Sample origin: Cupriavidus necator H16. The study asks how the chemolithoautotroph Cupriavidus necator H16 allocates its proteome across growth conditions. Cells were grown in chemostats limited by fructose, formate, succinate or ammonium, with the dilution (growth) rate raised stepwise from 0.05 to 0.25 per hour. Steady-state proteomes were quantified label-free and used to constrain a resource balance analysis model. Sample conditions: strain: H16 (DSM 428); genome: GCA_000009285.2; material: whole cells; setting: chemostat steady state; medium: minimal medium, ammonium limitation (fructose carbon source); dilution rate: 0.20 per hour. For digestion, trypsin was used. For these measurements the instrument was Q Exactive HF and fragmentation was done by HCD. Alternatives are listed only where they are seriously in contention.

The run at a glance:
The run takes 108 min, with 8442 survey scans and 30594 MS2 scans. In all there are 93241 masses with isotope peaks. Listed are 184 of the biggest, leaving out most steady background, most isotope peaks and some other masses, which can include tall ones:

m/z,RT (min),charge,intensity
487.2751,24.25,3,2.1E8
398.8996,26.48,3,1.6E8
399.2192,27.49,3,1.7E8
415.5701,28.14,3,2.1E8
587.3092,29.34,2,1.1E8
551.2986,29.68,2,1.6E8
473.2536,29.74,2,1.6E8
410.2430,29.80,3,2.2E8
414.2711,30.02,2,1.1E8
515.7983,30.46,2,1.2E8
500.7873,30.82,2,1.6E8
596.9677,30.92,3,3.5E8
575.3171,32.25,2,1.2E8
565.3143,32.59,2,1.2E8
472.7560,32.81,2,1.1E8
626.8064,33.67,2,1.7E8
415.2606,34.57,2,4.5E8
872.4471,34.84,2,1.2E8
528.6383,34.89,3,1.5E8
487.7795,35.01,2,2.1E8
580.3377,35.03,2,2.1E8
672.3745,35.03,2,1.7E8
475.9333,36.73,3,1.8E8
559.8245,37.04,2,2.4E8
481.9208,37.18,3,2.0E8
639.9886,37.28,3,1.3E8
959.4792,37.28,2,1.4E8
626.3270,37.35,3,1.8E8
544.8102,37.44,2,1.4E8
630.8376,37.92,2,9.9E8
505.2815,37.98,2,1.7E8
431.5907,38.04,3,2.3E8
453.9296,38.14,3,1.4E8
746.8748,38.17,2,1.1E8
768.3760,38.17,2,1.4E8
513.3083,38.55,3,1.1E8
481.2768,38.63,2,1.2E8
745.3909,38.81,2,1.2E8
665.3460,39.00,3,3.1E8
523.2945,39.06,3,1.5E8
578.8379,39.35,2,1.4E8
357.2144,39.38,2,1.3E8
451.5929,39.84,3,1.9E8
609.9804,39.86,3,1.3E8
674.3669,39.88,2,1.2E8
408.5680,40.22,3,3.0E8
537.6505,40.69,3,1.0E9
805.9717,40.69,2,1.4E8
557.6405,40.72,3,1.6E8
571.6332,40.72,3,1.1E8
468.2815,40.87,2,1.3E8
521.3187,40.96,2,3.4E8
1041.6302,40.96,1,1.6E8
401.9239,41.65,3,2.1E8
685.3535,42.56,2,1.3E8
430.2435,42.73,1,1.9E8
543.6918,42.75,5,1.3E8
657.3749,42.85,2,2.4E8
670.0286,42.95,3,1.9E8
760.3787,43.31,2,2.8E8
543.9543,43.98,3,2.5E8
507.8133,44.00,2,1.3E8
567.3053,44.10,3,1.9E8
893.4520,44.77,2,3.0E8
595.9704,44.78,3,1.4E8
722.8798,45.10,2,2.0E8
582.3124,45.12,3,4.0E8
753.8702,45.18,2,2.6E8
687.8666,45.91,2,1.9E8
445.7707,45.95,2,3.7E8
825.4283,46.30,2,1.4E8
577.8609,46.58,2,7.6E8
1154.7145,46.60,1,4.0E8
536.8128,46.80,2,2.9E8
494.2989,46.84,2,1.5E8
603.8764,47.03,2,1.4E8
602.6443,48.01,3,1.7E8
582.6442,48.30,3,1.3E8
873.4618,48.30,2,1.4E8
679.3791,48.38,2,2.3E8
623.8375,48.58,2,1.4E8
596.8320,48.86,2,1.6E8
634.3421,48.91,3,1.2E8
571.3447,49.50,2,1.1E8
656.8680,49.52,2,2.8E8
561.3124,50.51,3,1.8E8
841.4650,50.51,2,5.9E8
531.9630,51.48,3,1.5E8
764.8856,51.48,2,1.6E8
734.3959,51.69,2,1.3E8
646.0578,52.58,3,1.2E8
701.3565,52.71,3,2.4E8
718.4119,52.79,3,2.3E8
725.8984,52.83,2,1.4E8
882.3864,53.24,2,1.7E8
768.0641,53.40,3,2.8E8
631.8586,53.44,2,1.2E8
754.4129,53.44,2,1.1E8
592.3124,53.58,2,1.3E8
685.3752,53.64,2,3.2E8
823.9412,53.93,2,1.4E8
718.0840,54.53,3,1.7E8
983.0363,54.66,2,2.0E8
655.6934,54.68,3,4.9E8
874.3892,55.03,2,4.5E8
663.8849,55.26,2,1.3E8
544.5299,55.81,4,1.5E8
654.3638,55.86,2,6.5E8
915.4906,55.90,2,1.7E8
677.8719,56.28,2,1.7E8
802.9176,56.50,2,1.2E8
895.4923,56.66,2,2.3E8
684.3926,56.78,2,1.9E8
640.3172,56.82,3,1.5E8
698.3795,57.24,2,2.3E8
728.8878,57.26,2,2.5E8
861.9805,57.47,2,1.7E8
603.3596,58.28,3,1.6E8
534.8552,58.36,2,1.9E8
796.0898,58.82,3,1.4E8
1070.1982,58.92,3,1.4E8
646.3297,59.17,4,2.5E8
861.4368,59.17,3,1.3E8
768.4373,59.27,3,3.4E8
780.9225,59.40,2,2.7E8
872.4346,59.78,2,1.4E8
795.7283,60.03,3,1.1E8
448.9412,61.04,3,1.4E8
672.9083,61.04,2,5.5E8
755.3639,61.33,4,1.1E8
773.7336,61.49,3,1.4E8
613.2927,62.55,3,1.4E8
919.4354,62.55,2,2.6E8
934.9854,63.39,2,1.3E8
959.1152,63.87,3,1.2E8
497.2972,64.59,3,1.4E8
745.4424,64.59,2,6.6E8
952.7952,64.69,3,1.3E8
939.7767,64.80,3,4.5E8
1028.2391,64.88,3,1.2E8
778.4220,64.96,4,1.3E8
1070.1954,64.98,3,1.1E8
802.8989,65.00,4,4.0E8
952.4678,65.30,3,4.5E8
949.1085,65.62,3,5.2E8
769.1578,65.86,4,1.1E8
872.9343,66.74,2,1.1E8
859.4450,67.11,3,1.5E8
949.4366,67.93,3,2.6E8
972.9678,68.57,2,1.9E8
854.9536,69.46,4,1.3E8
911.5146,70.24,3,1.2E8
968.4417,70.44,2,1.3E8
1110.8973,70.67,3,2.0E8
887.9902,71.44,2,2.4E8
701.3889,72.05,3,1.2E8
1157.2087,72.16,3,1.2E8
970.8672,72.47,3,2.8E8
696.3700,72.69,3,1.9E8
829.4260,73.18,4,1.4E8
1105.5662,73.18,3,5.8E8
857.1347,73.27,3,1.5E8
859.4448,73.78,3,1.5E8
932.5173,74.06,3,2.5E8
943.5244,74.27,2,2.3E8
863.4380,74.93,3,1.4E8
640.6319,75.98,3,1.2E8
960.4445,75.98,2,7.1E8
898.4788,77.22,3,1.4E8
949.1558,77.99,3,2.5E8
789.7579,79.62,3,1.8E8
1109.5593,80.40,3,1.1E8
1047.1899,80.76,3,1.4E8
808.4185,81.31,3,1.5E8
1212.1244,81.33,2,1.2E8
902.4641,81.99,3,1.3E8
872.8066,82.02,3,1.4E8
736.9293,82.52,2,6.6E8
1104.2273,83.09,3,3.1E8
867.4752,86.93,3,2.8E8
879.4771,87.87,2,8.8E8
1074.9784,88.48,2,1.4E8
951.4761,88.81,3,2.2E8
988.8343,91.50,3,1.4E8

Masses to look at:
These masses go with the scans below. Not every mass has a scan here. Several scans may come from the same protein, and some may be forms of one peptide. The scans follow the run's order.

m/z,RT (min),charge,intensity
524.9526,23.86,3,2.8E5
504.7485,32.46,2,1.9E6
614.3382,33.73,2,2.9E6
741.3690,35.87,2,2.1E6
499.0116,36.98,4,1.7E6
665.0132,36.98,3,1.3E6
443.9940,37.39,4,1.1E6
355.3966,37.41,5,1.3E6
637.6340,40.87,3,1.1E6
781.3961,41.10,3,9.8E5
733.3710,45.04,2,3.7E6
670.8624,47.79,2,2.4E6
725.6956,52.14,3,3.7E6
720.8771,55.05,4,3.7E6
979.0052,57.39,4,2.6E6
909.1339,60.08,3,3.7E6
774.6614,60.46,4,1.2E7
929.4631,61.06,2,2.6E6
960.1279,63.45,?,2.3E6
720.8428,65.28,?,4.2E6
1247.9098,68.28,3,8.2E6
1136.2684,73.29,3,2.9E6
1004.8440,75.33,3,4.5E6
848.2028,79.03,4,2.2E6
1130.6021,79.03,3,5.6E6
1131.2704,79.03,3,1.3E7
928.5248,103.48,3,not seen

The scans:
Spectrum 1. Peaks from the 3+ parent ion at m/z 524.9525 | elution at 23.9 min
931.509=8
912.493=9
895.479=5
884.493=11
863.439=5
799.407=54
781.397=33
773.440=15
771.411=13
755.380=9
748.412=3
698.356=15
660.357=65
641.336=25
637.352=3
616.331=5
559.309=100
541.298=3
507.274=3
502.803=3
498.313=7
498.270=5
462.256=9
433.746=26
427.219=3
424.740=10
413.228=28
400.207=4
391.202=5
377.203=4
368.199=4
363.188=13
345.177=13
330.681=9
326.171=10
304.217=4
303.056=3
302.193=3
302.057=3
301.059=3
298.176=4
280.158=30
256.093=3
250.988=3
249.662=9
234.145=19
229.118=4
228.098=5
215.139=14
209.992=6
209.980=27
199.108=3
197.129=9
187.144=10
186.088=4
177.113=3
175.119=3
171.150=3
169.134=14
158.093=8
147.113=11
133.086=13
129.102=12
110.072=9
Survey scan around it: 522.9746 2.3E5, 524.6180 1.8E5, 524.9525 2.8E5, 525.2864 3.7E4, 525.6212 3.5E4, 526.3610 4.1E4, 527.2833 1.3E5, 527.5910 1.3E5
Peptide: RQQIDGTITPVESK at M+1, firm
Annotated peaks:
- y5, 559.309
- y6, 660.357
- b7, 799.407
- b7-H2O, 781.397
- y5 2+, 280.158
- b3, 413.228
- b5, 641.336
- y2, 234.145
- b6, 698.356
- y7, 773.440
- int. TI, 215.139
- int. PV-CO, 169.134
- y3, 363.188
- y3-H2O, 345.177
- a7, 771.411
- y1-H2O, 129.102
- y1, 147.113
- a8, 884.493
- int. TI-CO, 187.144
- int. PVE, 326.171
- y6 2+, 330.681
- y4, 462.256
- b8, 912.493
- int. PV, 197.129
- y9, 931.509
- b9-H2O 2+, 498.270
- b7-H2O 2+, 391.202
- int. ID, 229.118
- b7 2+, 400.207
- int. TPV, 298.176
- b9 2+, 507.274
- y5-H2O, 541.298
- int. TPVE, 427.219
- int. TP, 199.108

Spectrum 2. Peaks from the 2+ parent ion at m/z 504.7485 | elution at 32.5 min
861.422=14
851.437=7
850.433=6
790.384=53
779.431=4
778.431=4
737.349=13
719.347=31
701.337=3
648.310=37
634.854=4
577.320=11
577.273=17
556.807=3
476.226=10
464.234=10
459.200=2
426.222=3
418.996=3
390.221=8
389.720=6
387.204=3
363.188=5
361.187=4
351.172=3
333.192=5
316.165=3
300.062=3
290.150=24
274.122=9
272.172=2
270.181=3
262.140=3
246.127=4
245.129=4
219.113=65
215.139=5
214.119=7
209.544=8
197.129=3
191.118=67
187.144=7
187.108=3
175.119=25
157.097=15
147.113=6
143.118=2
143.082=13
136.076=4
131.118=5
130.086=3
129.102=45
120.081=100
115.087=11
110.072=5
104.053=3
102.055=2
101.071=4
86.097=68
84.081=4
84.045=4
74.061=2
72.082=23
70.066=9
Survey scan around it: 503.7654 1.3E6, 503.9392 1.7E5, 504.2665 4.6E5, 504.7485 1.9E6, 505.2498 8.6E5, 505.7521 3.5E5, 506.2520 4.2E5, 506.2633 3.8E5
Peptide: FAAAATWDR, firm
Annotated peaks:
- immonium F, 120.081
- a2, 191.118
- b2, 219.113
- y7, 790.384
- y5, 648.310
- b7, 719.347
- y1, 175.119
- b3, 290.150
- y4, 577.273
- y8, 861.422
- int. AA, 143.082
- int. AA-CO, 115.087
- y3, 476.226
- int. AAA, 214.119
- a4, 333.192
- b4, 361.187
- b7-H2O, 701.337
- y6-H2O 2+, 351.172
- immonium T, 74.061
- y3-NH3, 459.200

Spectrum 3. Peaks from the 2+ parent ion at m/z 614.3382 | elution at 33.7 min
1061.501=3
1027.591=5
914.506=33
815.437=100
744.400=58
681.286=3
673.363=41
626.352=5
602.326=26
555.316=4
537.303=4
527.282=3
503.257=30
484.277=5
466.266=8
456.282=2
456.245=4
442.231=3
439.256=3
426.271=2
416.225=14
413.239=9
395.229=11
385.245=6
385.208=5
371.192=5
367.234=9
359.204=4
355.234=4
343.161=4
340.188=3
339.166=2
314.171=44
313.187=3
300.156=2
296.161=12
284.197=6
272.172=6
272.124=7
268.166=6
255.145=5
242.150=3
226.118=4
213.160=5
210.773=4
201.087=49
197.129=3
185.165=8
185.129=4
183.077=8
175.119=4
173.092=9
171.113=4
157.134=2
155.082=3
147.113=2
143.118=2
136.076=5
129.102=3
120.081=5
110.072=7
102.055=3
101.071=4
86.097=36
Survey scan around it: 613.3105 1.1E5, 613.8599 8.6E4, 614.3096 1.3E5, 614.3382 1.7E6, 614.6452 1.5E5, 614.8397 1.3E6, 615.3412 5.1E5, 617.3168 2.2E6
Peptide: EALVAAAVSGSPR, firm
Annotated peaks:
- y9, 815.437
- y8, 744.400
- b2, 201.087
- b3, 314.171
- y7, 673.363
- immonium L/I, 86.097
- y10, 914.506
- y5, 503.257
- y6, 602.326
- y4, 416.225
- b3-H2O, 296.161
- b4-H2O, 395.229
- a2, 173.092
- b4, 413.239
- int. LV-CO, 185.165
- b5-H2O, 466.266
- b2-H2O, 183.077
- y2, 272.172
- a4, 385.245
- int. ALV, 284.197
- y11, 1027.591
- y2-NH3, 255.145
- b5, 484.277
- b7, 626.352
- int. LV, 213.160
- int. VA, 171.113
- y1, 175.119
- int. AL, 185.129
- y3, 359.204
- int. ALVA, 355.234
- b6-H2O, 537.303
- b6, 555.316
- int. VAA, 242.150
- a1, 102.055
- int. VAAA, 313.187
- a5, 456.282
- int. AL-CO, 157.134
- int. VA-CO, 143.118

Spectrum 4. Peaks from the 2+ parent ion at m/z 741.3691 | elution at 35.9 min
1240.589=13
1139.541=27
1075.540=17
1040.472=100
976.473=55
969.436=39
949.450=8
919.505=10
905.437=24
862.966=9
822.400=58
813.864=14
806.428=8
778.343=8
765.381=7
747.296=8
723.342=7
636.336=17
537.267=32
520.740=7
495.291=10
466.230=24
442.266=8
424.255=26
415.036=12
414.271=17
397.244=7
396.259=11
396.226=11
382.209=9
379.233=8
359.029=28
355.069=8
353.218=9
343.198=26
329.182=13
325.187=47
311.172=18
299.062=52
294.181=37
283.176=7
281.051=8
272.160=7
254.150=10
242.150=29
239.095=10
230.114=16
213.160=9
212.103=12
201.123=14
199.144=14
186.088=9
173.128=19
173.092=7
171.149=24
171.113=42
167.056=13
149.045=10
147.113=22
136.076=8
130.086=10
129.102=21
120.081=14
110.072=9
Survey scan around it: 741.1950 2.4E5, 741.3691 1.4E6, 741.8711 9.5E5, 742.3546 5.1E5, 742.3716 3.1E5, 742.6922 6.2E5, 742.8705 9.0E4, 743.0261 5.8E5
Peptide: LGATVAM[Oxidation]GEVAGDFK, firm
Annotated peaks:
- y10, 1040.472
- y8, 822.400
- y10-CH4SO, 976.473
- b4-H2O, 325.187
- b2, 171.113
- y9, 969.436
- y2, 294.181
- y5, 537.267
- b3, 242.150
- y11, 1139.541
- b5-H2O, 424.255
- b4, 343.198
- y4, 466.230
- y9-CH4SO, 905.437
- y1, 147.113
- y1-H2O, 129.102
- int. TV-CO, 173.128
- y11-CH4SO, 1075.540
- y6, 636.336
- a5, 414.271
- int. GAT, 230.114
- int. TV, 201.123
- immonium F, 120.081
- int. GATV, 329.182
- y12, 1240.589
- int. GAT-H2O, 212.103
- int. ATV-H2O, 254.150
- y1-NH3, 130.086
- b6-H2O, 495.291
- b5, 442.266
- int. ATV, 272.160
- int. AT, 173.092
- y10 2+, 520.740
- y7, 765.381

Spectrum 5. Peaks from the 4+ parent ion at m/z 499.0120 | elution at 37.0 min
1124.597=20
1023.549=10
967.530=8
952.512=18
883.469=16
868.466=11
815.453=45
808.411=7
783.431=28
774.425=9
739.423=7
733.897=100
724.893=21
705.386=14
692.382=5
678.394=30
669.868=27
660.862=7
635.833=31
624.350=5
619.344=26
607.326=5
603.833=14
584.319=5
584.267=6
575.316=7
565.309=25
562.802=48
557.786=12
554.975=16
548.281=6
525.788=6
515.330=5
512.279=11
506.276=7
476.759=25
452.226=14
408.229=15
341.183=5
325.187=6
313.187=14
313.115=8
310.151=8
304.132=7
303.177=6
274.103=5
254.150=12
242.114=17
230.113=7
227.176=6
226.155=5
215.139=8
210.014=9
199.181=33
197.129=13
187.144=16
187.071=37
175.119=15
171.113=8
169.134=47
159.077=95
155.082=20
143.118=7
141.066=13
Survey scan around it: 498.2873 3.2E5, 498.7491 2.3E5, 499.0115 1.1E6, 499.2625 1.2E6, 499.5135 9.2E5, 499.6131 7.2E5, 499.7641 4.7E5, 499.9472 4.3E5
Peptide: DASGPVGATITAHHLLYNR, firm
Annotated peaks:
- y13 2+, 733.897
- a2, 159.077
- y9 2+, 562.802
- int. PV-CO, 169.134
- y6, 815.453
- b2, 187.071
- y5, 678.394
- y14 2+, 783.431
- y11 2+, 669.868
- y10 2+, 619.344
- y7 2+, 476.759
- y4, 565.309
- y13-H2O 2+, 724.893
- int. GP, 155.082
- y9, 1124.597
- y7, 952.512
- int. SGP, 242.114
- y15 3+, 554.975
- int. TI-CO, 187.144
- y6 2+, 408.229
- y1, 175.119
- y12 2+, 705.386
- y3, 452.226
- int. PV, 197.129
- int. GPV, 254.150
- y8 2+, 512.279
- y8, 1023.549
- y14-H2O 2+, 774.425
- int. TI, 215.139
- b4-H2O, 313.115
- int. TAH, 310.151
- int. GAT, 230.113
- y11-H2O 2+, 660.862
- int. PVGA, 325.187
- y4-NH3, 548.281
- b7, 584.267
- int. SGPV, 341.183
- b3, 274.103
Likely also present: IIGVM[Oxidation]VESHLVAGR, 3+, precursor 499.61. Ions: b2 227.176, y3 303.177, y5 515.330, y7 739.423, y8 868.466, y9 967.530

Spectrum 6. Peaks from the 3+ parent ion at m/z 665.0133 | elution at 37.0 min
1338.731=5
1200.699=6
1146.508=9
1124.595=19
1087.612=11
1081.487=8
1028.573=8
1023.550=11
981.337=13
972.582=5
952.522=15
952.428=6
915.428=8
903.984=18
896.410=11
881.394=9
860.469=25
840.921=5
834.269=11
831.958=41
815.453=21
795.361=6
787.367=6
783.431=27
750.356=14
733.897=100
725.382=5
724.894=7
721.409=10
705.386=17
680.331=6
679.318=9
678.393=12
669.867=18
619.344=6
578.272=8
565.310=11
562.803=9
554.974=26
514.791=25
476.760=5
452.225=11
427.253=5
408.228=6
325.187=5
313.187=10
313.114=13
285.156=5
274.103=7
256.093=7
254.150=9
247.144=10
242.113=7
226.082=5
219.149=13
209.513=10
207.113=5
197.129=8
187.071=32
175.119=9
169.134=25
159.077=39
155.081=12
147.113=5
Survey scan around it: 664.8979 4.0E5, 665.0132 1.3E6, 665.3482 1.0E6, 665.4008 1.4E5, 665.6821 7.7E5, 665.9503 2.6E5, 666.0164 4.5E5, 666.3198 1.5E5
The same neutral mass as scan 5, at another charge and at about the same time. The peaks in common include that scan's y8, y9, y9 2+, y10 2+, y11 2+, y12 2+, y13 2+ and y14 2+.
Peptide: DASGPVGATITAHHLLYNR, firm
Annotated peaks:
- y13 2+, 733.897
- y15 2+, 831.958
- a2, 159.077
- b2, 187.071
- y14 2+, 783.431
- y16 2+, 860.469
- int. PV-CO, 169.134
- y6, 815.453
- y9, 1124.595
- y17 2+, 903.984
- y11 2+, 669.867
- y12 2+, 705.386
- b4-H2O, 313.114
- int. GP, 155.081
- y5, 678.393
- y4, 565.310
- y3, 452.225
- y8, 1023.550
- y1, 175.119
- int. GPV, 254.150
- y9 2+, 562.803
- int. PV, 197.129
- int. SGP, 242.113
- b3-H2O, 256.093
- b3, 274.103
- y13-H2O 2+, 724.894
- y10 2+, 619.344
- y6 2+, 408.228
- y13-NH3 2+, 725.382
- y11, 1338.731
- y7 2+, 476.760
- int. PVGA, 325.187

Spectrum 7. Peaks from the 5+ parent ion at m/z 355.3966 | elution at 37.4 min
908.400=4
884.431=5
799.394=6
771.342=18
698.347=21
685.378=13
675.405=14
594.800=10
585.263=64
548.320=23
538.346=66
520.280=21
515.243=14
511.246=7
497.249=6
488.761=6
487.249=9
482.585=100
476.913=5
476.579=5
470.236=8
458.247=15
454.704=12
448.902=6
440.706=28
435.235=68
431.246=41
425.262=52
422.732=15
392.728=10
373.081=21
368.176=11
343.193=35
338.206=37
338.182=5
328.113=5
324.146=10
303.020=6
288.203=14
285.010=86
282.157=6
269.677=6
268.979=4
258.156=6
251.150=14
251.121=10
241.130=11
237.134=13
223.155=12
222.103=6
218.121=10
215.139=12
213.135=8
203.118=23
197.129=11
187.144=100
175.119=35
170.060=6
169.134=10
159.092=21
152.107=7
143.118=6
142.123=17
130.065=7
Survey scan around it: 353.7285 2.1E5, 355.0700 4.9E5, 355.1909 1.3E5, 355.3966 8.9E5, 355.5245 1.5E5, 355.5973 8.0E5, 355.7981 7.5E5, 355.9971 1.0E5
Peptide: LTITRPDDWHLHLR, firm
Annotated peaks:
- a2, 187.144
- y11 3+, 482.585
- y4, 538.346
- y3, 425.262
- y6 2+, 431.246
- y5 2+, 338.206
- y1, 175.119
- y12 3+, 520.280
- immonium W, 159.092
- y6-NH3 2+, 422.732
- y5, 675.405
- y2, 288.203
- int. HL, 251.150
- b2, 215.139
- int. HL-CO, 223.155
- b2-H2O, 197.129
- y9 2+, 594.800
- int. WH, 324.146
- int. TRPD, 470.236
- y3 2+, 213.135
- y4 2+, 269.677
- int. TR, 258.156
- y7 2+, 488.761
- y10 3+, 448.902
- int. PDD, 328.113

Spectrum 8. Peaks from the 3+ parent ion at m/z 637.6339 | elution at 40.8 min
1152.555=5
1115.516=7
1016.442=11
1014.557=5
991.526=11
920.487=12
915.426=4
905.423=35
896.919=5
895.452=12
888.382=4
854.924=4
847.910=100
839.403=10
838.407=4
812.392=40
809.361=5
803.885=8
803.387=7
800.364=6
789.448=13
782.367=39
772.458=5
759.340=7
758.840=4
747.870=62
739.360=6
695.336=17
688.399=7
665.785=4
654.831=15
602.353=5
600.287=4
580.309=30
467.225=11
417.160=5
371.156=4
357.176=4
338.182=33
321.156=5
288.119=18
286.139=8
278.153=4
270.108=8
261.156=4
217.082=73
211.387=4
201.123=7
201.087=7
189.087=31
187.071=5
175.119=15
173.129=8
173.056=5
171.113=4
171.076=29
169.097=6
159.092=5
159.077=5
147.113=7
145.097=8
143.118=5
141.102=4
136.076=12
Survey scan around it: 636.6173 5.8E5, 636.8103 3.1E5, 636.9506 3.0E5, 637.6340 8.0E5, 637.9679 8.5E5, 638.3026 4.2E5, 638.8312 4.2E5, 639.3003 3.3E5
Peptide: TDAEWREQLSDIEYR, firm
Annotated peaks:
- y13 2+, 847.910
- b2, 217.082
- y11 2+, 747.870
- y12 2+, 812.392
- y6, 782.367
- y14 2+, 905.423
- y2, 338.182
- a2, 189.087
- y4, 580.309
- b3, 288.119
- y5, 695.336
- y10 2+, 654.831
- y1, 175.119
- immonium Y, 136.076
- y7, 895.452
- b8, 1016.442
- y3, 467.225
- y13-NH3 2+, 839.403
- y12-NH3 2+, 803.885
- b3-H2O, 270.108
- int. LS-CO, 173.129
- b6, 759.340
- int. AE, 201.087
- y12-H2O 2+, 803.387
- int. LS, 201.123
- y11-NH3 2+, 739.360
- int. DA, 187.071
- immonium W, 159.092
- y2-NH3, 321.156
- int. DA-CO, 159.077
- b4, 417.160
- y9, 1152.555
- int. WREQ, 600.287
- b7, 888.382

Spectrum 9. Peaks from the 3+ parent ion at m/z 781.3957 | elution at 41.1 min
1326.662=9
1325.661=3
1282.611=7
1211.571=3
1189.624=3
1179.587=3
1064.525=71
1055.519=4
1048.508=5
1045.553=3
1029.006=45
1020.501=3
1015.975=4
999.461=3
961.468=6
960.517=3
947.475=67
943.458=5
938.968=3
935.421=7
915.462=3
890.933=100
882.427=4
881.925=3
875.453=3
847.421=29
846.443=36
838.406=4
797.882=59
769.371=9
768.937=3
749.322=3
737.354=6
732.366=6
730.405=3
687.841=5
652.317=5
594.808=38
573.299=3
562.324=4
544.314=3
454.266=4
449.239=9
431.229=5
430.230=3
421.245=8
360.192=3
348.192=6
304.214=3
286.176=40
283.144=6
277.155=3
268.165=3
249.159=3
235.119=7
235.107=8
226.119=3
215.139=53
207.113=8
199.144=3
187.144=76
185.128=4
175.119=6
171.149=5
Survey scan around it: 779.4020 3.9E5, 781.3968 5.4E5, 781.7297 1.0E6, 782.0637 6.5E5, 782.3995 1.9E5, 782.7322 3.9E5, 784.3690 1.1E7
Peptide: TLAYLSVGYADARN[Deamidated]GQNVSVSR, firm
Annotated peaks:
- y17 2+, 890.933
- a2, 187.144
- y20 2+, 1064.525
- y18 2+, 947.475
- y15 2+, 797.882
- b2, 215.139
- y19 2+, 1029.006
- b3, 286.176
- y11 2+, 594.808
- y8, 846.443
- y16 2+, 847.421
- y14 2+, 769.371
- b4, 449.239
- int. AY, 235.107
- int. AY-CO, 207.113
- a4, 421.245
- y9, 961.468
- y1, 175.119
- int. LAY, 348.192
- b4-H2O, 431.229
- y13 2+, 687.841
- y12 2+, 652.317
- y9-H2O, 943.458
- int. LA, 185.128
- y20-H2O 2+, 1055.519
- y17-NH3 2+, 882.427
- y16-H2O 2+, 838.406
- b5, 562.324
- b5-H2O, 544.314
- y19-NH3 2+, 1020.501
- b18-H2O 2+, 938.968
- int. YL-CO, 249.159
- y17-H2O 2+, 881.925
- int. YL, 277.155
- b3-H2O, 268.165

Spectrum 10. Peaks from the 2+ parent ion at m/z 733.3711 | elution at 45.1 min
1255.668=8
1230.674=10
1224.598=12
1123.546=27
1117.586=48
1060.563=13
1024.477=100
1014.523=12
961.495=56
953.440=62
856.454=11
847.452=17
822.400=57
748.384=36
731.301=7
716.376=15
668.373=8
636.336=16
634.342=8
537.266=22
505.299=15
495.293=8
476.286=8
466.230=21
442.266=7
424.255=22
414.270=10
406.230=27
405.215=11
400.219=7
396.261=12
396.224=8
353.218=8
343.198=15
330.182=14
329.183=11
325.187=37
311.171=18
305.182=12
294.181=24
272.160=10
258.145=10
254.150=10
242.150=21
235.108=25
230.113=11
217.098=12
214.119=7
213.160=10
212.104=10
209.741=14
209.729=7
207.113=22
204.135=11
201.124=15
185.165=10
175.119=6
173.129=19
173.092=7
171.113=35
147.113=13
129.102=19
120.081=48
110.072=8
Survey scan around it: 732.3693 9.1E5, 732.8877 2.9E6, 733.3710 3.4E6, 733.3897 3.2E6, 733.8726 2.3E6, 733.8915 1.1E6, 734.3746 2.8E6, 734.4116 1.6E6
Against scan 4, the neutral mass is about 16.00 Da lighter. Shared peaks include scan 4's b4, b5, y1, y2, y4, y5, y6 and y8. Shifted by that mass: scan 4's y9 to 953.440, y10 to 1024.477, y11 to 1123.546, y12 to 1224.598.
Peptide: LGATVAMGEVAGDFK, firm
Annotated peaks:
- y10, 1024.477
- y9, 953.440
- y8, 822.400
- immonium F, 120.081
- b4-H2O, 325.187
- b2, 171.113
- y11, 1123.546
- y2, 294.181
- y5, 537.266
- b5-H2O, 424.255
- b3, 242.150
- y4, 466.230
- y1-H2O, 129.102
- int. TV-CO, 173.129
- y6, 636.336
- int. TV, 201.124
- b4, 343.198
- y1, 147.113
- y12, 1224.598
- int. GATV, 329.183
- int. GAT, 230.113
- int. GAT-H2O, 212.104
- a5, 414.270
- int. ATV, 272.160
- int. ATV-H2O, 254.150
- b6-H2O, 495.293
- b5, 442.266
- int. AT, 173.092
Likely also present: FSLGVNVNEVTTGK, 2+, precursor 732.89. Ions: y2 204.135, b2 235.108, y3 305.182, b4 405.215, y4 406.230, y5 505.299, y6 634.342, y7 748.384, y8 847.452, y9 961.495, y10 1060.563, y11 1117.586, y12 1230.674

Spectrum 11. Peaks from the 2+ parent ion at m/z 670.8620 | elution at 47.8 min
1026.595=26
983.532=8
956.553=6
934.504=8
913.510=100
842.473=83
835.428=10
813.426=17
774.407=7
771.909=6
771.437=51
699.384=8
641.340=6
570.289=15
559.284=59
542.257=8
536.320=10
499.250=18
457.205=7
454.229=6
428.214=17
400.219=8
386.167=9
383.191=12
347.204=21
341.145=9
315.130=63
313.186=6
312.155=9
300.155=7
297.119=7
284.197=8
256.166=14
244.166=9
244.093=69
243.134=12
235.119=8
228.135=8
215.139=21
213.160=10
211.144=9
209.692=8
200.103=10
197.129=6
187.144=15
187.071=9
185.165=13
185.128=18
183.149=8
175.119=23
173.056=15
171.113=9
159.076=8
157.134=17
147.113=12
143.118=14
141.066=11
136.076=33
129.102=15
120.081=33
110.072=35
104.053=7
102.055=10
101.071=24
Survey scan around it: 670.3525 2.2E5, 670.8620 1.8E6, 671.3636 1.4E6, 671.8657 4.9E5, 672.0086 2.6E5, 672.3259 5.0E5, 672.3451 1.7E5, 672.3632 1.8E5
Peptide: DGAALAAVLPDTAR, firm
Annotated peaks:
- y9, 913.510
- y8, 842.473
- b3, 244.093
- b4, 315.130
- y5, 559.284
- y7, 771.437
- y10, 1026.595
- y1, 175.119
- y3, 347.204
- b6, 499.250
- int. AL, 185.128
- b5, 428.214
- int. AL-CO, 157.134
- b2, 173.056
- b7, 570.289
- int. AV-CO, 143.118
- int. AAL, 256.166
- int. VL-CO, 185.165
- int. VL, 213.160
- int. GAA, 200.103
- int. LP, 211.144
- int. AV, 171.113
- int. AVL, 284.197
- a5, 400.219
- y5-NH3, 542.257
- int. LP-CO, 183.149
- b4-H2O, 297.119
- int. GAAL, 313.186

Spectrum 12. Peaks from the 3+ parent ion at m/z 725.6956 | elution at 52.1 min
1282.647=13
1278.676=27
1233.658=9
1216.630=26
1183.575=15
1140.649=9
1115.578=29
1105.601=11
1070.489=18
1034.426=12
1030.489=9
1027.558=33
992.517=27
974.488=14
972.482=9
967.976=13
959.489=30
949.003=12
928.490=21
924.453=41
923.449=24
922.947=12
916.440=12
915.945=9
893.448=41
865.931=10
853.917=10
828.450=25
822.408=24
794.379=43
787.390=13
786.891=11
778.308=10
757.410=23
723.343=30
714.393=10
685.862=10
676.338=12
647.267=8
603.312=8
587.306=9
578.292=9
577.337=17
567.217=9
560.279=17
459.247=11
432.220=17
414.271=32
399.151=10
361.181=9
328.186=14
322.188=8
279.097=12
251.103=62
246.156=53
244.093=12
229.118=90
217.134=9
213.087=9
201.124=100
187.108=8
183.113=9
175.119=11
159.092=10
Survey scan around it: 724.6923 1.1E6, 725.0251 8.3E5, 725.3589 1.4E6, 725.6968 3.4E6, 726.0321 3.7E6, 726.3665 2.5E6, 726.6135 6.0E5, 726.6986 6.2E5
Peptide: DLVGFANNQTGVMAGLQHRF, firm
Annotated peaks:
- a2, 201.124
- b2, 229.118
- y17 2+, 924.453
- y8, 959.489
- y10, 1115.578
- y11, 1216.630
- y7, 828.450
- y15 2+, 822.408
- y6, 757.410
- b3, 328.186
- y14 2+ isotope, 787.390
- y17-NH3 2+ isotope, 916.440
- y14 2+, 786.891
- y3, 459.247
- y4, 587.306
- y17-NH3 2+, 915.945
- b6, 603.312
- y2, 322.188

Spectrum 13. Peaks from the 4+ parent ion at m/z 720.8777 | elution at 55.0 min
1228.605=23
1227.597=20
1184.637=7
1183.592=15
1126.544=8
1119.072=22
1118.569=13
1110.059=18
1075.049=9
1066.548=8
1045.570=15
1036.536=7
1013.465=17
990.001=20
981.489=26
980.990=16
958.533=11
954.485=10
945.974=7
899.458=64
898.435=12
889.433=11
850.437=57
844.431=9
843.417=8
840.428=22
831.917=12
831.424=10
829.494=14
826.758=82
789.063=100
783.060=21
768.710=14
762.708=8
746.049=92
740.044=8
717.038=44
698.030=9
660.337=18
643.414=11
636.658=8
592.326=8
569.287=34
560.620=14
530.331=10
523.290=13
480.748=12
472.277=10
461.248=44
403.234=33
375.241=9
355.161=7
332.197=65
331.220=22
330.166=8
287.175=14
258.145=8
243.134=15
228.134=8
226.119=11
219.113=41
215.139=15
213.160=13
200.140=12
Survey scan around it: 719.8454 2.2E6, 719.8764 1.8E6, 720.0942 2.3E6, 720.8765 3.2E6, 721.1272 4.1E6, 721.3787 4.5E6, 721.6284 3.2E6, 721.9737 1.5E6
Peptide: AIFALESGIAIDTGRLDTDNTLFDRR, firm
Annotated peaks:
- y21 3+, 789.063
- y20 3+, 746.049
- y22 3+, 826.758
- b3, 332.197
- y24 3+, 899.458
- y23 3+, 850.437
- y19 3+, 717.038
- y7 2+, 461.248
- int. FA, 219.113
- y9 2+, 569.287
- b4, 403.234
- y17-NH3 2+, 981.489
- y20 2+ isotope, 1119.072
- y2, 331.220
- y14 2+, 840.428
- y17 2+, 990.001
- y17 3+, 660.337
- y20-NH3 2+, 1110.059
- y17-H2O 2+, 980.990
- int. LE, 243.134
- int. TL, 215.139
- y14 3+, 560.620
- y20 2+, 1118.569
- y14-NH3 2+, 831.917
- y15-NH3 2+, 889.433
- y16 2+, 954.485
- y14-H2O 2+, 831.424
- y19 2+, 1075.049
- a4, 375.241
- y18 3+, 698.030
- int. SGI, 258.145
- y19-NH3 2+, 1066.548
- int. LES, 330.166
- y16 3+, 636.658
- y16-NH3 2+, 945.974

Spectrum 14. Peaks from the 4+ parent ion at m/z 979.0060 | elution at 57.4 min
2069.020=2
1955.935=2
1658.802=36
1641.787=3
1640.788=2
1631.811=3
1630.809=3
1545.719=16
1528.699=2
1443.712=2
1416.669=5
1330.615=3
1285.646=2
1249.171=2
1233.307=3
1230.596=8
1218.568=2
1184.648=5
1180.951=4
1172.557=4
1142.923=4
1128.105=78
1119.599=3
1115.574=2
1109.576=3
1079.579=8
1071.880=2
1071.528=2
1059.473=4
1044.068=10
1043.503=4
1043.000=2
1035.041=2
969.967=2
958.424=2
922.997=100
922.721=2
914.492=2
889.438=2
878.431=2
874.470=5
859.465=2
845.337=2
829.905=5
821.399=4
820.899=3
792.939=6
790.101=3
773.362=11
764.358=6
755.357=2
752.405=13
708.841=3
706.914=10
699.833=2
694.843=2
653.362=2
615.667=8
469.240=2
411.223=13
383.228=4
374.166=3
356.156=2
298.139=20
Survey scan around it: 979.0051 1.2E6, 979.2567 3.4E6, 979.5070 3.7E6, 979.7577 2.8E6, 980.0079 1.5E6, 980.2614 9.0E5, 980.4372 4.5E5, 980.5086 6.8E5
Peptide: NTGTLTLEREDWELPAELPYGDTTLVPLRGGETLR, good
Annotated peaks:
- y17 2+, 922.997
- y21 2+, 1128.105
- b14, 1658.802
- int. PAE, 298.139
- b13, 1545.719
- int. ELPA, 411.223
- y21 3+, 752.405
- b13 2+, 773.362
- y19 2+, 1044.068
- y13 2+, 706.914
- b11, 1230.596
- y20 2+, 1079.579
- y17 3+, 615.667
- b13-H2O 2+, 764.358
- y15 2+, 792.939
- y16 2+, 874.470
- b12, 1416.669
- y22 2+, 1184.648
- b14 2+, 829.905
- b14-NH3 2+, 821.399
- y30 3+, 1142.923
- y33 3+, 1233.307
- b14-H2O 2+, 820.899
- a14 isotope, 1631.811
- b14-NH3, 1641.787
- b12 2+, 708.841
- y21-NH3 2+, 1119.599
- a14, 1630.809
- b4, 374.166
- y22 3+, 790.101
- b5-H2O, 469.240
- b4-H2O, 356.156
- y17-NH3 2+, 914.492
- b18, 2069.020
- y18 3+, 653.362
- b14-H2O, 1640.788
- b10, 1115.574
- b12-H2O 2+, 699.833
- y23 2+, 1249.171
- b17-NH3 2+, 969.967
- b13-NH3, 1528.699
- b17, 1955.935
- b15 2+, 878.431

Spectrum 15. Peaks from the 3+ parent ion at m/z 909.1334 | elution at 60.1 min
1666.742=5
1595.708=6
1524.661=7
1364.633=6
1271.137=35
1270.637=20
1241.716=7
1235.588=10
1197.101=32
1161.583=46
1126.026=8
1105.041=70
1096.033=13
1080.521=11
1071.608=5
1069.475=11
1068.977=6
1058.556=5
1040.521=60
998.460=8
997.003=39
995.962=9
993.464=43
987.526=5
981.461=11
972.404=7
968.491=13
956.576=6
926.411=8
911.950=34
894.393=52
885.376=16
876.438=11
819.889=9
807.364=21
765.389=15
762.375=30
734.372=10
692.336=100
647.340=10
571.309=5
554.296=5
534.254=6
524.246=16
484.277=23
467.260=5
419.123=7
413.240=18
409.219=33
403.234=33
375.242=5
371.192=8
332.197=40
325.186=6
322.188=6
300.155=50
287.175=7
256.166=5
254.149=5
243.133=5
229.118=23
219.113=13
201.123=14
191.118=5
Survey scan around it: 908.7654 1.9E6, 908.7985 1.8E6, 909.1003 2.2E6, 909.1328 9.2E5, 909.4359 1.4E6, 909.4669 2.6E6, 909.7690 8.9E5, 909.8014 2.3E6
Peptide: AIFALESGIAIDTGRLDTDNTLFDR at M+1, firm
Annotated peaks:
- y20 2+, 1105.041
- y19 2+, 1040.521
- int. AID, 300.155
- y21 2+, 1161.583
- b3, 332.197
- y18 2+, 997.003
- y23 2+ isotope, 1271.137
- y16 2+, 911.950
- b4, 403.234
- y22 2+, 1197.101
- y13 2+, 762.375
- int. ID, 229.118
- y23 2+, 1270.637
- int. IAID, 413.240
- y6, 765.389
- int. ID-CO, 201.123
- y17 2+, 968.491
- y3 2+, 219.113
- y20-H2O 2+, 1096.033
- y15 2+, 876.438
- y8, 981.461
- y14 2+, 819.889
- int. LE, 243.133
- a4, 375.242

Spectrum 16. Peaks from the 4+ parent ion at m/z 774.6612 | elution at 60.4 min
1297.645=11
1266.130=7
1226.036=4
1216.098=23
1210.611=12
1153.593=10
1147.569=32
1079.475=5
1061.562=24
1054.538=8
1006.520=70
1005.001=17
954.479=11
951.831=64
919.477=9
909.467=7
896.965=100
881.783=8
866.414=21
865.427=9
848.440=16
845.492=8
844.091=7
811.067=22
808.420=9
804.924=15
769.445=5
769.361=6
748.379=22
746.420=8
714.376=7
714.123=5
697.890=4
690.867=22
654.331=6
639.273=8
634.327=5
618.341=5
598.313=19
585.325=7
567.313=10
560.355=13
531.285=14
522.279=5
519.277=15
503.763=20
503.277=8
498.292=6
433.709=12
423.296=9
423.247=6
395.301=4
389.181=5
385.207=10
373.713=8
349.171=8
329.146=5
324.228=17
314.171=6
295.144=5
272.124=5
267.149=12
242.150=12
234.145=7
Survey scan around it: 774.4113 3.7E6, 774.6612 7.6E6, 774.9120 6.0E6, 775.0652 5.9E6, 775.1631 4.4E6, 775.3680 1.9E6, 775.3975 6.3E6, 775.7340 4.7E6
Peptide: AGLPLLVHGEVTDPSIDIFDREAVFIDR at M+1, firm
Annotated peaks:
- y15 2+, 896.965
- y25 3+, 951.831
- y20 2+, 1147.569
- y21 2+, 1216.098
- y12 2+, 748.379
- y11 2+, 690.867
- y21 3+, 811.067
- y15 3+, 598.313
- int. LPL, 324.228
- y17 2+, 1005.001
- y14 2+, 848.440
- y13 2+, 804.924
- int. PLLVH, 560.355
- b3, 242.150
- y16 2+, 954.479
- int. PLLV, 423.296
- y24 3+, 919.477
- y8 2+, 503.277
- y18 2+, 1054.538
- y23 3+, 881.783
- y22 3+, 844.091
- y25 4+ isotope, 714.376
- y10 2+, 634.327
- y25 4+, 714.123

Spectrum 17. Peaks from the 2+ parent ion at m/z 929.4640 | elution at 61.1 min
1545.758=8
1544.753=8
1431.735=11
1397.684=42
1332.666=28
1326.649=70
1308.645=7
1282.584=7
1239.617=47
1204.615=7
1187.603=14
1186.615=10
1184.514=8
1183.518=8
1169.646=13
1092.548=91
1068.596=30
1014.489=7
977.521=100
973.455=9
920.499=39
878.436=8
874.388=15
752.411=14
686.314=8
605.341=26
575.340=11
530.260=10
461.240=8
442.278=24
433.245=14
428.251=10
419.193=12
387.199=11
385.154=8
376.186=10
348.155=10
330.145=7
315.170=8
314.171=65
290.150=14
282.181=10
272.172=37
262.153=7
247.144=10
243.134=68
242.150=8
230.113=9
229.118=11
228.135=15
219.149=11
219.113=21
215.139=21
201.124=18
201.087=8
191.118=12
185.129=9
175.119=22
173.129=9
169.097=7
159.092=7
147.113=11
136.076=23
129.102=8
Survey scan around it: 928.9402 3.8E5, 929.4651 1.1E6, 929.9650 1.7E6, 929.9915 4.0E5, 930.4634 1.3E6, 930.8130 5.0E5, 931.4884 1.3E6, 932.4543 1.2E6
Peptide: LEAFASFN[Deamidated]GPAFYGLPR, firm
Annotated peaks:
- y9, 977.521
- y10, 1092.548
- y12, 1326.649
- b2, 243.134
- b3, 314.171
- y11, 1239.617
- y13, 1397.684
- y8, 920.499
- y2, 272.172
- y5, 605.341
- y4, 442.278
- immonium Y, 136.076
- y1, 175.119
- a2, 215.139
- int. AF, 219.113
- int. AFA, 290.150
- a4, 433.245
- y6, 752.411
- int. AF-CO, 191.118
- int. EAFA, 419.193
- int. EAF, 348.155
- int. EA, 201.087
- y14 isotope, 1545.758
- y14, 1544.753
- b4, 461.240
- int. PA, 169.097
- int. EAF-H2O, 330.145
- y12-H2O, 1308.645

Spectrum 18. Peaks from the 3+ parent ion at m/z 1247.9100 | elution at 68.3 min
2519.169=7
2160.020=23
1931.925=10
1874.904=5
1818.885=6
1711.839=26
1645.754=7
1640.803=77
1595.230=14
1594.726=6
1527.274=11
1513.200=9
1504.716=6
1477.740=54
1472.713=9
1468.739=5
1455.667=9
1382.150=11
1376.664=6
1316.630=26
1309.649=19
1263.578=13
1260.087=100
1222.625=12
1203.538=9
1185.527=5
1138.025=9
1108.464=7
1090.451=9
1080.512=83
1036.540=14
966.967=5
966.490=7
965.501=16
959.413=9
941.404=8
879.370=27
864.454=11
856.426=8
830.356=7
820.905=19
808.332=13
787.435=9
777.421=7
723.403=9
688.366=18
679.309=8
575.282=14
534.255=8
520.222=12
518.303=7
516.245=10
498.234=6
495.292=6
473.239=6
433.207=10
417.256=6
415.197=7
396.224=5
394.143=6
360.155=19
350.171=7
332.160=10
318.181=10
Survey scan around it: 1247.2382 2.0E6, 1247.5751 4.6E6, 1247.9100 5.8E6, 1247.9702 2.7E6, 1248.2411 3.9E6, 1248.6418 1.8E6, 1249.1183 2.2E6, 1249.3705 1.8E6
Peptide: TFTTTYDFMLPFDPMGYAPAYSWATSSTATGGRK at M+2, firm
Annotated peaks:
- y24 2+, 1260.087
- y21 2+, 1080.512
- y16, 1640.803
- y25 2+, 1316.630
- y17, 1711.839
- y21, 2160.020
- y16 2+, 820.905
- y13, 1309.649
- int. PFD, 360.155
- y10, 965.501
- y11, 1036.540
- y29 2+ isotope, 1595.230
- y12, 1222.625
- int. PMGYA, 520.222
- y9, 864.454
- y26 2+, 1382.150
- y19, 1931.925
- b3-H2O, 332.160
- b4-H2O, 433.207
- y28 2+, 1513.200
- b9-H2O, 1090.451
- b8-H2O, 959.413
- y14, 1472.713
- y22 2+, 1138.025
- b10-H2O, 1203.538
- b5-H2O, 534.255
- y17 2+, 856.426
- y24, 2519.169
- y8, 777.421
- y5, 518.303
- b3, 350.171
- b7, 830.356
- b9, 1108.464
- y29 2+, 1594.726
- y4, 417.256
- int. LPFD, 473.239
- int. DFM, 394.143
- y18, 1874.904

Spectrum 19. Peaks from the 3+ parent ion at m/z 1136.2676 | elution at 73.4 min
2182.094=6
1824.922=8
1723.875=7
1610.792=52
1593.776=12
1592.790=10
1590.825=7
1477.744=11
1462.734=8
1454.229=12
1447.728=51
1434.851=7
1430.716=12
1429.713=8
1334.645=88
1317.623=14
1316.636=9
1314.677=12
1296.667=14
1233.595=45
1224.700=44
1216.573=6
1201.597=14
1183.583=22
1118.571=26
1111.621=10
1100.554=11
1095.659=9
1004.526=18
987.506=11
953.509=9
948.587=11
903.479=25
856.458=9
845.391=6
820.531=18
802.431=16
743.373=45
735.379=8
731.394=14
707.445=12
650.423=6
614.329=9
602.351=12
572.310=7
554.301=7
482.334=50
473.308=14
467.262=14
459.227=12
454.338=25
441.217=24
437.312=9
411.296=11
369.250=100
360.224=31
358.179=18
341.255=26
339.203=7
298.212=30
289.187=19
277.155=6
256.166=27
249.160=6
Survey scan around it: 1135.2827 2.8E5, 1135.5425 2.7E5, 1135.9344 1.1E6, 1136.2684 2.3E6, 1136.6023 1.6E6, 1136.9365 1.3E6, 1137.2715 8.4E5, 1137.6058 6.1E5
Peptide: ILAALPAGLQFEPLM[Oxidation]TLYLTDNTTAEEIAAAK at M+1, firm
Annotated peaks:
- b4, 369.250
- y13, 1334.645
- y15, 1610.792
- y14, 1447.728
- b5, 482.334
- y12, 1233.595
- b12, 1224.700
- y4, 360.224
- b3, 298.212
- int. LAA, 256.166
- y11, 1118.571
- a4, 341.255
- y9, 903.479
- a5, 454.338
- y3, 289.187
- int. PLM[Oxidation], 358.179
- y10, 1004.526
- b9, 820.531
- y8, 802.431
- y13-NH3, 1317.623
- int. PAGLQ, 467.262
- y5, 473.308
- y7, 731.394
- b8, 707.445
- y14-H2O isotope, 1430.716
- y27-NH3 2+, 1454.229
- y15-NH3, 1593.776
- y6, 602.351
- int. PLM[Oxidation]T, 459.227
- y11-H2O, 1100.554
- b10, 948.587
- y10-NH3, 987.506
- y15-H2O, 1592.790
- int. PAGLQF, 614.329
- b11, 1095.659
- y13-H2O, 1316.636
- y17, 1824.922
- y27 2+, 1462.734
- y14-H2O, 1429.713
- int. PLM[Oxidation]TLY, 735.379
- int. PLM[Oxidation]TL, 572.310
- int. LPAG, 339.203
- y16, 1723.875
- int. LY-CO, 249.160
- y20, 2182.094
- y12-NH3, 1216.573
- b7, 650.423
- int. LY, 277.155

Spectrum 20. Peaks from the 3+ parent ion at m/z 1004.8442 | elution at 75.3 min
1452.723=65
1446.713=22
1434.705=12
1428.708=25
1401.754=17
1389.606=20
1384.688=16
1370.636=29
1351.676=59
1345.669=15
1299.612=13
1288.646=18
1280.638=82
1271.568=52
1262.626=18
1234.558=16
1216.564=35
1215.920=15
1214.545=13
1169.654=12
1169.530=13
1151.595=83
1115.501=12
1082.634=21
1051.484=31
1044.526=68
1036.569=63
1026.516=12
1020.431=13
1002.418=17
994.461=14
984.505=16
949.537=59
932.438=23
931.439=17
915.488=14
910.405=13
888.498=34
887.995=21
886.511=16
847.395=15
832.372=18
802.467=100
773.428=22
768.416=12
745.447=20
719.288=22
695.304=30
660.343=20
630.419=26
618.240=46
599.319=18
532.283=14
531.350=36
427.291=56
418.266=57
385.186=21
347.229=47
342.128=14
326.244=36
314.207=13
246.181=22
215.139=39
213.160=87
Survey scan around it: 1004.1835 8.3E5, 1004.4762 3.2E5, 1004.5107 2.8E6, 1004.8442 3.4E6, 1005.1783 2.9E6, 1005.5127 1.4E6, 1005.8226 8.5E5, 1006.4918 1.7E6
Peptide: LVITPDEFEPFGTLTAEDSFGDVLATVK at M+1, firm
Annotated peaks:
- y8, 802.467
- b2, 213.160
- y11, 1151.595
- y12, 1280.638
- b9, 1044.526
- y14, 1452.723
- y10, 1036.569
- y9, 949.537
- y13, 1351.676
- y4, 418.266
- b4, 427.291
- y3, 347.229
- int. PDEFE, 618.240
- int. IT, 215.139
- y5, 531.350
- b3, 326.244
- y6, 630.419
- b13-H2O, 1428.708
- y2, 246.181
- b13, 1446.713
- y7, 745.447
- y12-H2O, 1262.626
- b11, 1288.646
- y19 2+, 984.505
- b12, 1345.669
- int. PDE, 342.128
- b8, 915.488
- int. VIT, 314.207
- b7, 768.416
- y14-H2O, 1434.705
- b9-H2O, 1026.516

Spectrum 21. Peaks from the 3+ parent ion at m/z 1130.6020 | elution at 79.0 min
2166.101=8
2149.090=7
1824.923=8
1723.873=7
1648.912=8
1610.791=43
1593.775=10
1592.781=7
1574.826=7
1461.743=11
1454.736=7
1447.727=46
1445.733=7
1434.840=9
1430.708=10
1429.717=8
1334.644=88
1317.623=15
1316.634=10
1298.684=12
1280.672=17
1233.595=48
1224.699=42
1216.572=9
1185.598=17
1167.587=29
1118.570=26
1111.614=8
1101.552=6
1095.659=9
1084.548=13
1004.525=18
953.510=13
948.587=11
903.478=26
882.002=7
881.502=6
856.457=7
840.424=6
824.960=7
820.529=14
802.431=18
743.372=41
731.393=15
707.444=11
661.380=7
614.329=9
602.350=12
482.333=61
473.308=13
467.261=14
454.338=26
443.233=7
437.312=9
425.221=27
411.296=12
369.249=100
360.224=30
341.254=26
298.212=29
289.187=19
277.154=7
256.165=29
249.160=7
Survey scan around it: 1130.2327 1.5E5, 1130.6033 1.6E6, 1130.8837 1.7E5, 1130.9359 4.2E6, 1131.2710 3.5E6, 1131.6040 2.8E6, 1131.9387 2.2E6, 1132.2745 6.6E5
Peptide: ILAALPAGLQFEPLMTLYLTDNTTAEEIAAAK, firm
Annotated peaks:
- b4, 369.249
- y13, 1334.644
- b5, 482.333
- y12, 1233.595
- y14, 1447.727
- y15, 1610.791
- b12, 1224.699
- y4, 360.224
- int. LAA, 256.165
- b3, 298.212
- y11, 1118.570
- a5, 454.338
- y9, 903.478
- a4, 341.254
- y3, 289.187
- y10, 1004.525
- y8, 802.431
- y13-NH3, 1317.623
- y7, 731.393
- b9, 820.529
- int. PAGLQ, 467.261
- y5, 473.308
- y6, 602.350
- b8, 707.444
- b10, 948.587
- y15-NH3, 1593.775
- y14-NH3, 1430.708
- y13-H2O, 1316.634
- b11, 1095.659
- b14, 1434.840
- int. PAGLQF, 614.329
- y12-NH3, 1216.572
- y17, 1824.923
- b16-H2O, 1648.912
- y20, 2166.101
- y14-H2O, 1429.717
- y15-H2O, 1592.781
- y9-H2O 2+, 443.233
- y27 2+, 1454.736
- y16, 1723.873
- y27-H2O 2+, 1445.733
- y20-NH3, 2149.090
- int. LY-CO, 249.160
- int. LY, 277.154
- y11-NH3, 1101.552

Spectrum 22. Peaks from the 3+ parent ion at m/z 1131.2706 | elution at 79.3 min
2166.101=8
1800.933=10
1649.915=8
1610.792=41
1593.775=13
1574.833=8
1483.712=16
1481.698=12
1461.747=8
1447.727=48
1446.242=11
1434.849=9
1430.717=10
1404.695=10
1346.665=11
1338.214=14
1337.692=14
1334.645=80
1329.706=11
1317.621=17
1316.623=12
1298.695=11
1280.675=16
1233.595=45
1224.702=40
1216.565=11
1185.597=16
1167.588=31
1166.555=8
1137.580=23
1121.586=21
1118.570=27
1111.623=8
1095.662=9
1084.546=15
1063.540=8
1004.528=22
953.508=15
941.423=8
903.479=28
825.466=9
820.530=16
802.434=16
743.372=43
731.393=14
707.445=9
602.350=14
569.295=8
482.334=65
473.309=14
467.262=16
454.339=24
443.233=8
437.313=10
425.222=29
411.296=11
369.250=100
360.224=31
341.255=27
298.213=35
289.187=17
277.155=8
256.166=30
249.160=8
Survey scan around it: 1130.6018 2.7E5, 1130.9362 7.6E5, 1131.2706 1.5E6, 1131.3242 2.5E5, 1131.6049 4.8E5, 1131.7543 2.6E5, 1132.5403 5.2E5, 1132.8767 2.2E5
Peptide: ILAALPAGLQFEPLMTLYLTDNTTAEEIAAAK at M+2, firm
Annotated peaks:
- b4, 369.250
- y13, 1334.645
- b5, 482.334
- y14, 1447.727
- y12, 1233.595
- y15, 1610.792
- b12, 1224.702
- b3, 298.213
- y4, 360.224
- int. LAA, 256.166
- y9, 903.479
- y11, 1118.570
- a4, 341.255
- a5, 454.339
- y10, 1004.528
- y13-NH3, 1317.621
- y3, 289.187
- y8, 802.434
- int. PAGLQ, 467.262
- b9, 820.530
- y7, 731.393
- y6, 602.350
- y5, 473.309
- y15-NH3, 1593.775
- y13-H2O, 1316.623
- y12-NH3, 1216.565
- b11, 1095.662
- b8, 707.445
- b14, 1434.849
- y20, 2166.101
- int. LY-CO, 249.160
- y9-H2O 2+, 443.233
- int. LY, 277.155

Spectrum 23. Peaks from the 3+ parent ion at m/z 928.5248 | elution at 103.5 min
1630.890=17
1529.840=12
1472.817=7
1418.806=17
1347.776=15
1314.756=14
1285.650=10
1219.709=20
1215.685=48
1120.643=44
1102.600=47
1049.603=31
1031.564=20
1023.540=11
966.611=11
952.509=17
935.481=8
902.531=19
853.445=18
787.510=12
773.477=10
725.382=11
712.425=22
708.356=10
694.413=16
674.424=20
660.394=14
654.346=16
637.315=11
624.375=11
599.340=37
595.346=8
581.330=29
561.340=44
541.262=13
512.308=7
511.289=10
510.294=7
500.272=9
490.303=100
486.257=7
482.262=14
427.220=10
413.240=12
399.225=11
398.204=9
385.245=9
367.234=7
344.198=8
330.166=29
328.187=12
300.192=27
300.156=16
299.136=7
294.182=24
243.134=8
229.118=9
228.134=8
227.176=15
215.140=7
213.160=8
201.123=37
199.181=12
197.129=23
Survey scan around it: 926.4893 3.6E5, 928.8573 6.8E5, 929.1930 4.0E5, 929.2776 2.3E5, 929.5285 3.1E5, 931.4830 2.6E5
Peptide: TVVLDAIPTVENLAQVAFDILAPVFK, firm
Annotated peaks:
- y4, 490.303
- y5, 561.340
- y10, 1120.643
- b6, 599.340
- b2, 201.123
- y9, 1049.603
- int. TVE, 330.166
- b6-H2O, 581.330
- b3, 300.192
- y2, 294.182
- y3 2+, 197.129
- b7, 712.425
- y11, 1219.709
- y6, 674.424
- y8, 902.531
- y13, 1418.806
- b7-H2O, 694.413
- int. LDA, 300.156
- int. PTVENL, 654.346
- int. IL, 227.176
- y12, 1347.776
- int. PTVEN, 541.262
- int. IL-CO, 199.181
- int. LDAI, 413.240
- y7, 787.510
- int. VLD, 328.187
- int. VLDA, 399.225
- int. PTVE, 427.220
- int. LD, 229.118
- int. NL, 228.134
- int. VL, 213.160
- int. PVF, 344.198
- b5-H2O, 510.294

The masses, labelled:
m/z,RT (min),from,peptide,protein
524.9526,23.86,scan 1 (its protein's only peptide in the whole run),RQQIDGTITPVESK at M+1,Surface antigen domain-containing protein (Q0K1V7) (rests on one peptide)
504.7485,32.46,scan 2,FAAAATWDR,Porin (A0AAE5ZEM1)
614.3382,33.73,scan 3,EALVAAAVSGSPR,pyrC
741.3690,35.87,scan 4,LGATVAM[Oxidation]GEVAGDFK,Porin (A0AAE5ZEM1)
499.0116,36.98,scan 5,DASGPVGATITAHHLLYNR,pyrC
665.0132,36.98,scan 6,DASGPVGATITAHHLLYNR,pyrC
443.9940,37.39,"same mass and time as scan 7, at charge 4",LTITRPDDWHLHLR,pyrC
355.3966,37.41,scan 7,LTITRPDDWHLHLR,pyrC
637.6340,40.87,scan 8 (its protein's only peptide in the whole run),TDAEWREQLSDIEYR,pmsR (rests on one peptide)
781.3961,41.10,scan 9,TLAYLSVGYADARN[Deamidated]GQNVSVSR,Porin (A0AAE5ZEM1)
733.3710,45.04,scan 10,LGATVAMGEVAGDFK,Porin (A0AAE5ZEM1)
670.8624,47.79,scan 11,DGAALAAVLPDTAR,pyrC
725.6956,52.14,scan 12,DLVGFANNQTGVMAGLQHRF,Porin (A0AAE5ZEM1)
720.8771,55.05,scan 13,AIFALESGIAIDTGRLDTDNTLFDRR,Porin (A0AAE5ZEM1)
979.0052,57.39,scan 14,NTGTLTLEREDWELPAELPYGDTTLVPLRGGETLR,pyrC
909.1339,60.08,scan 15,AIFALESGIAIDTGRLDTDNTLFDR at M+1,Porin (A0AAE5ZEM1)
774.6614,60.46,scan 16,AGLPLLVHGEVTDPSIDIFDREAVFIDR at M+1,pyrC
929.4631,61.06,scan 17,LEAFASFN[Deamidated]GPAFYGLPR,pyrC
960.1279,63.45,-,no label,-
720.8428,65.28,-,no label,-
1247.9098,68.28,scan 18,TFTTTYDFMLPFDPMGYAPAYSWATSSTATGGRK at M+2,Porin (A0AAE5ZEM1)
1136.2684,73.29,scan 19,ILAALPAGLQFEPLM[Oxidation]TLYLTDNTTAEEIAAAK at M+1,pyrC
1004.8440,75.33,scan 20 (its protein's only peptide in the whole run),LVITPDEFEPFGTLTAEDSFGDVLATVK at M+1,Uncharacterized protein (Q0K406) (rests on one peptide)
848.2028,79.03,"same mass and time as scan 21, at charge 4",ILAALPAGLQFEPLMTLYLTDNTTAEEIAAAK,pyrC
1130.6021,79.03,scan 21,ILAALPAGLQFEPLMTLYLTDNTTAEEIAAAK,pyrC
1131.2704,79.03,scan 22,ILAALPAGLQFEPLMTLYLTDNTTAEEIAAAK at M+2,pyrC
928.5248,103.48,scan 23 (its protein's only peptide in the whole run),TVVLDAIPTVENLAQVAFDILAPVFK,ptpS (rests on one peptide)

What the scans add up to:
- Scans 2, 4, 9, 10, 12, 13, 15 and 18: 7 peptides of Porin (E6A55_12195, A0AAE5ZEM1). These scans cover residues 74-99, 116-149, 171-185, 201-209 and 311-352 of its 352 residues.
- Scans 3, 5, 6, 7, 11, 14, 16, 17, 19, 21 and 22: 8 peptides of Dihydroorotase (pyrC, Q0KEE2). These scans cover residues 5-32, 60-91, 130-157, 187-205, 230-242 and 289-340 of its 344 residues.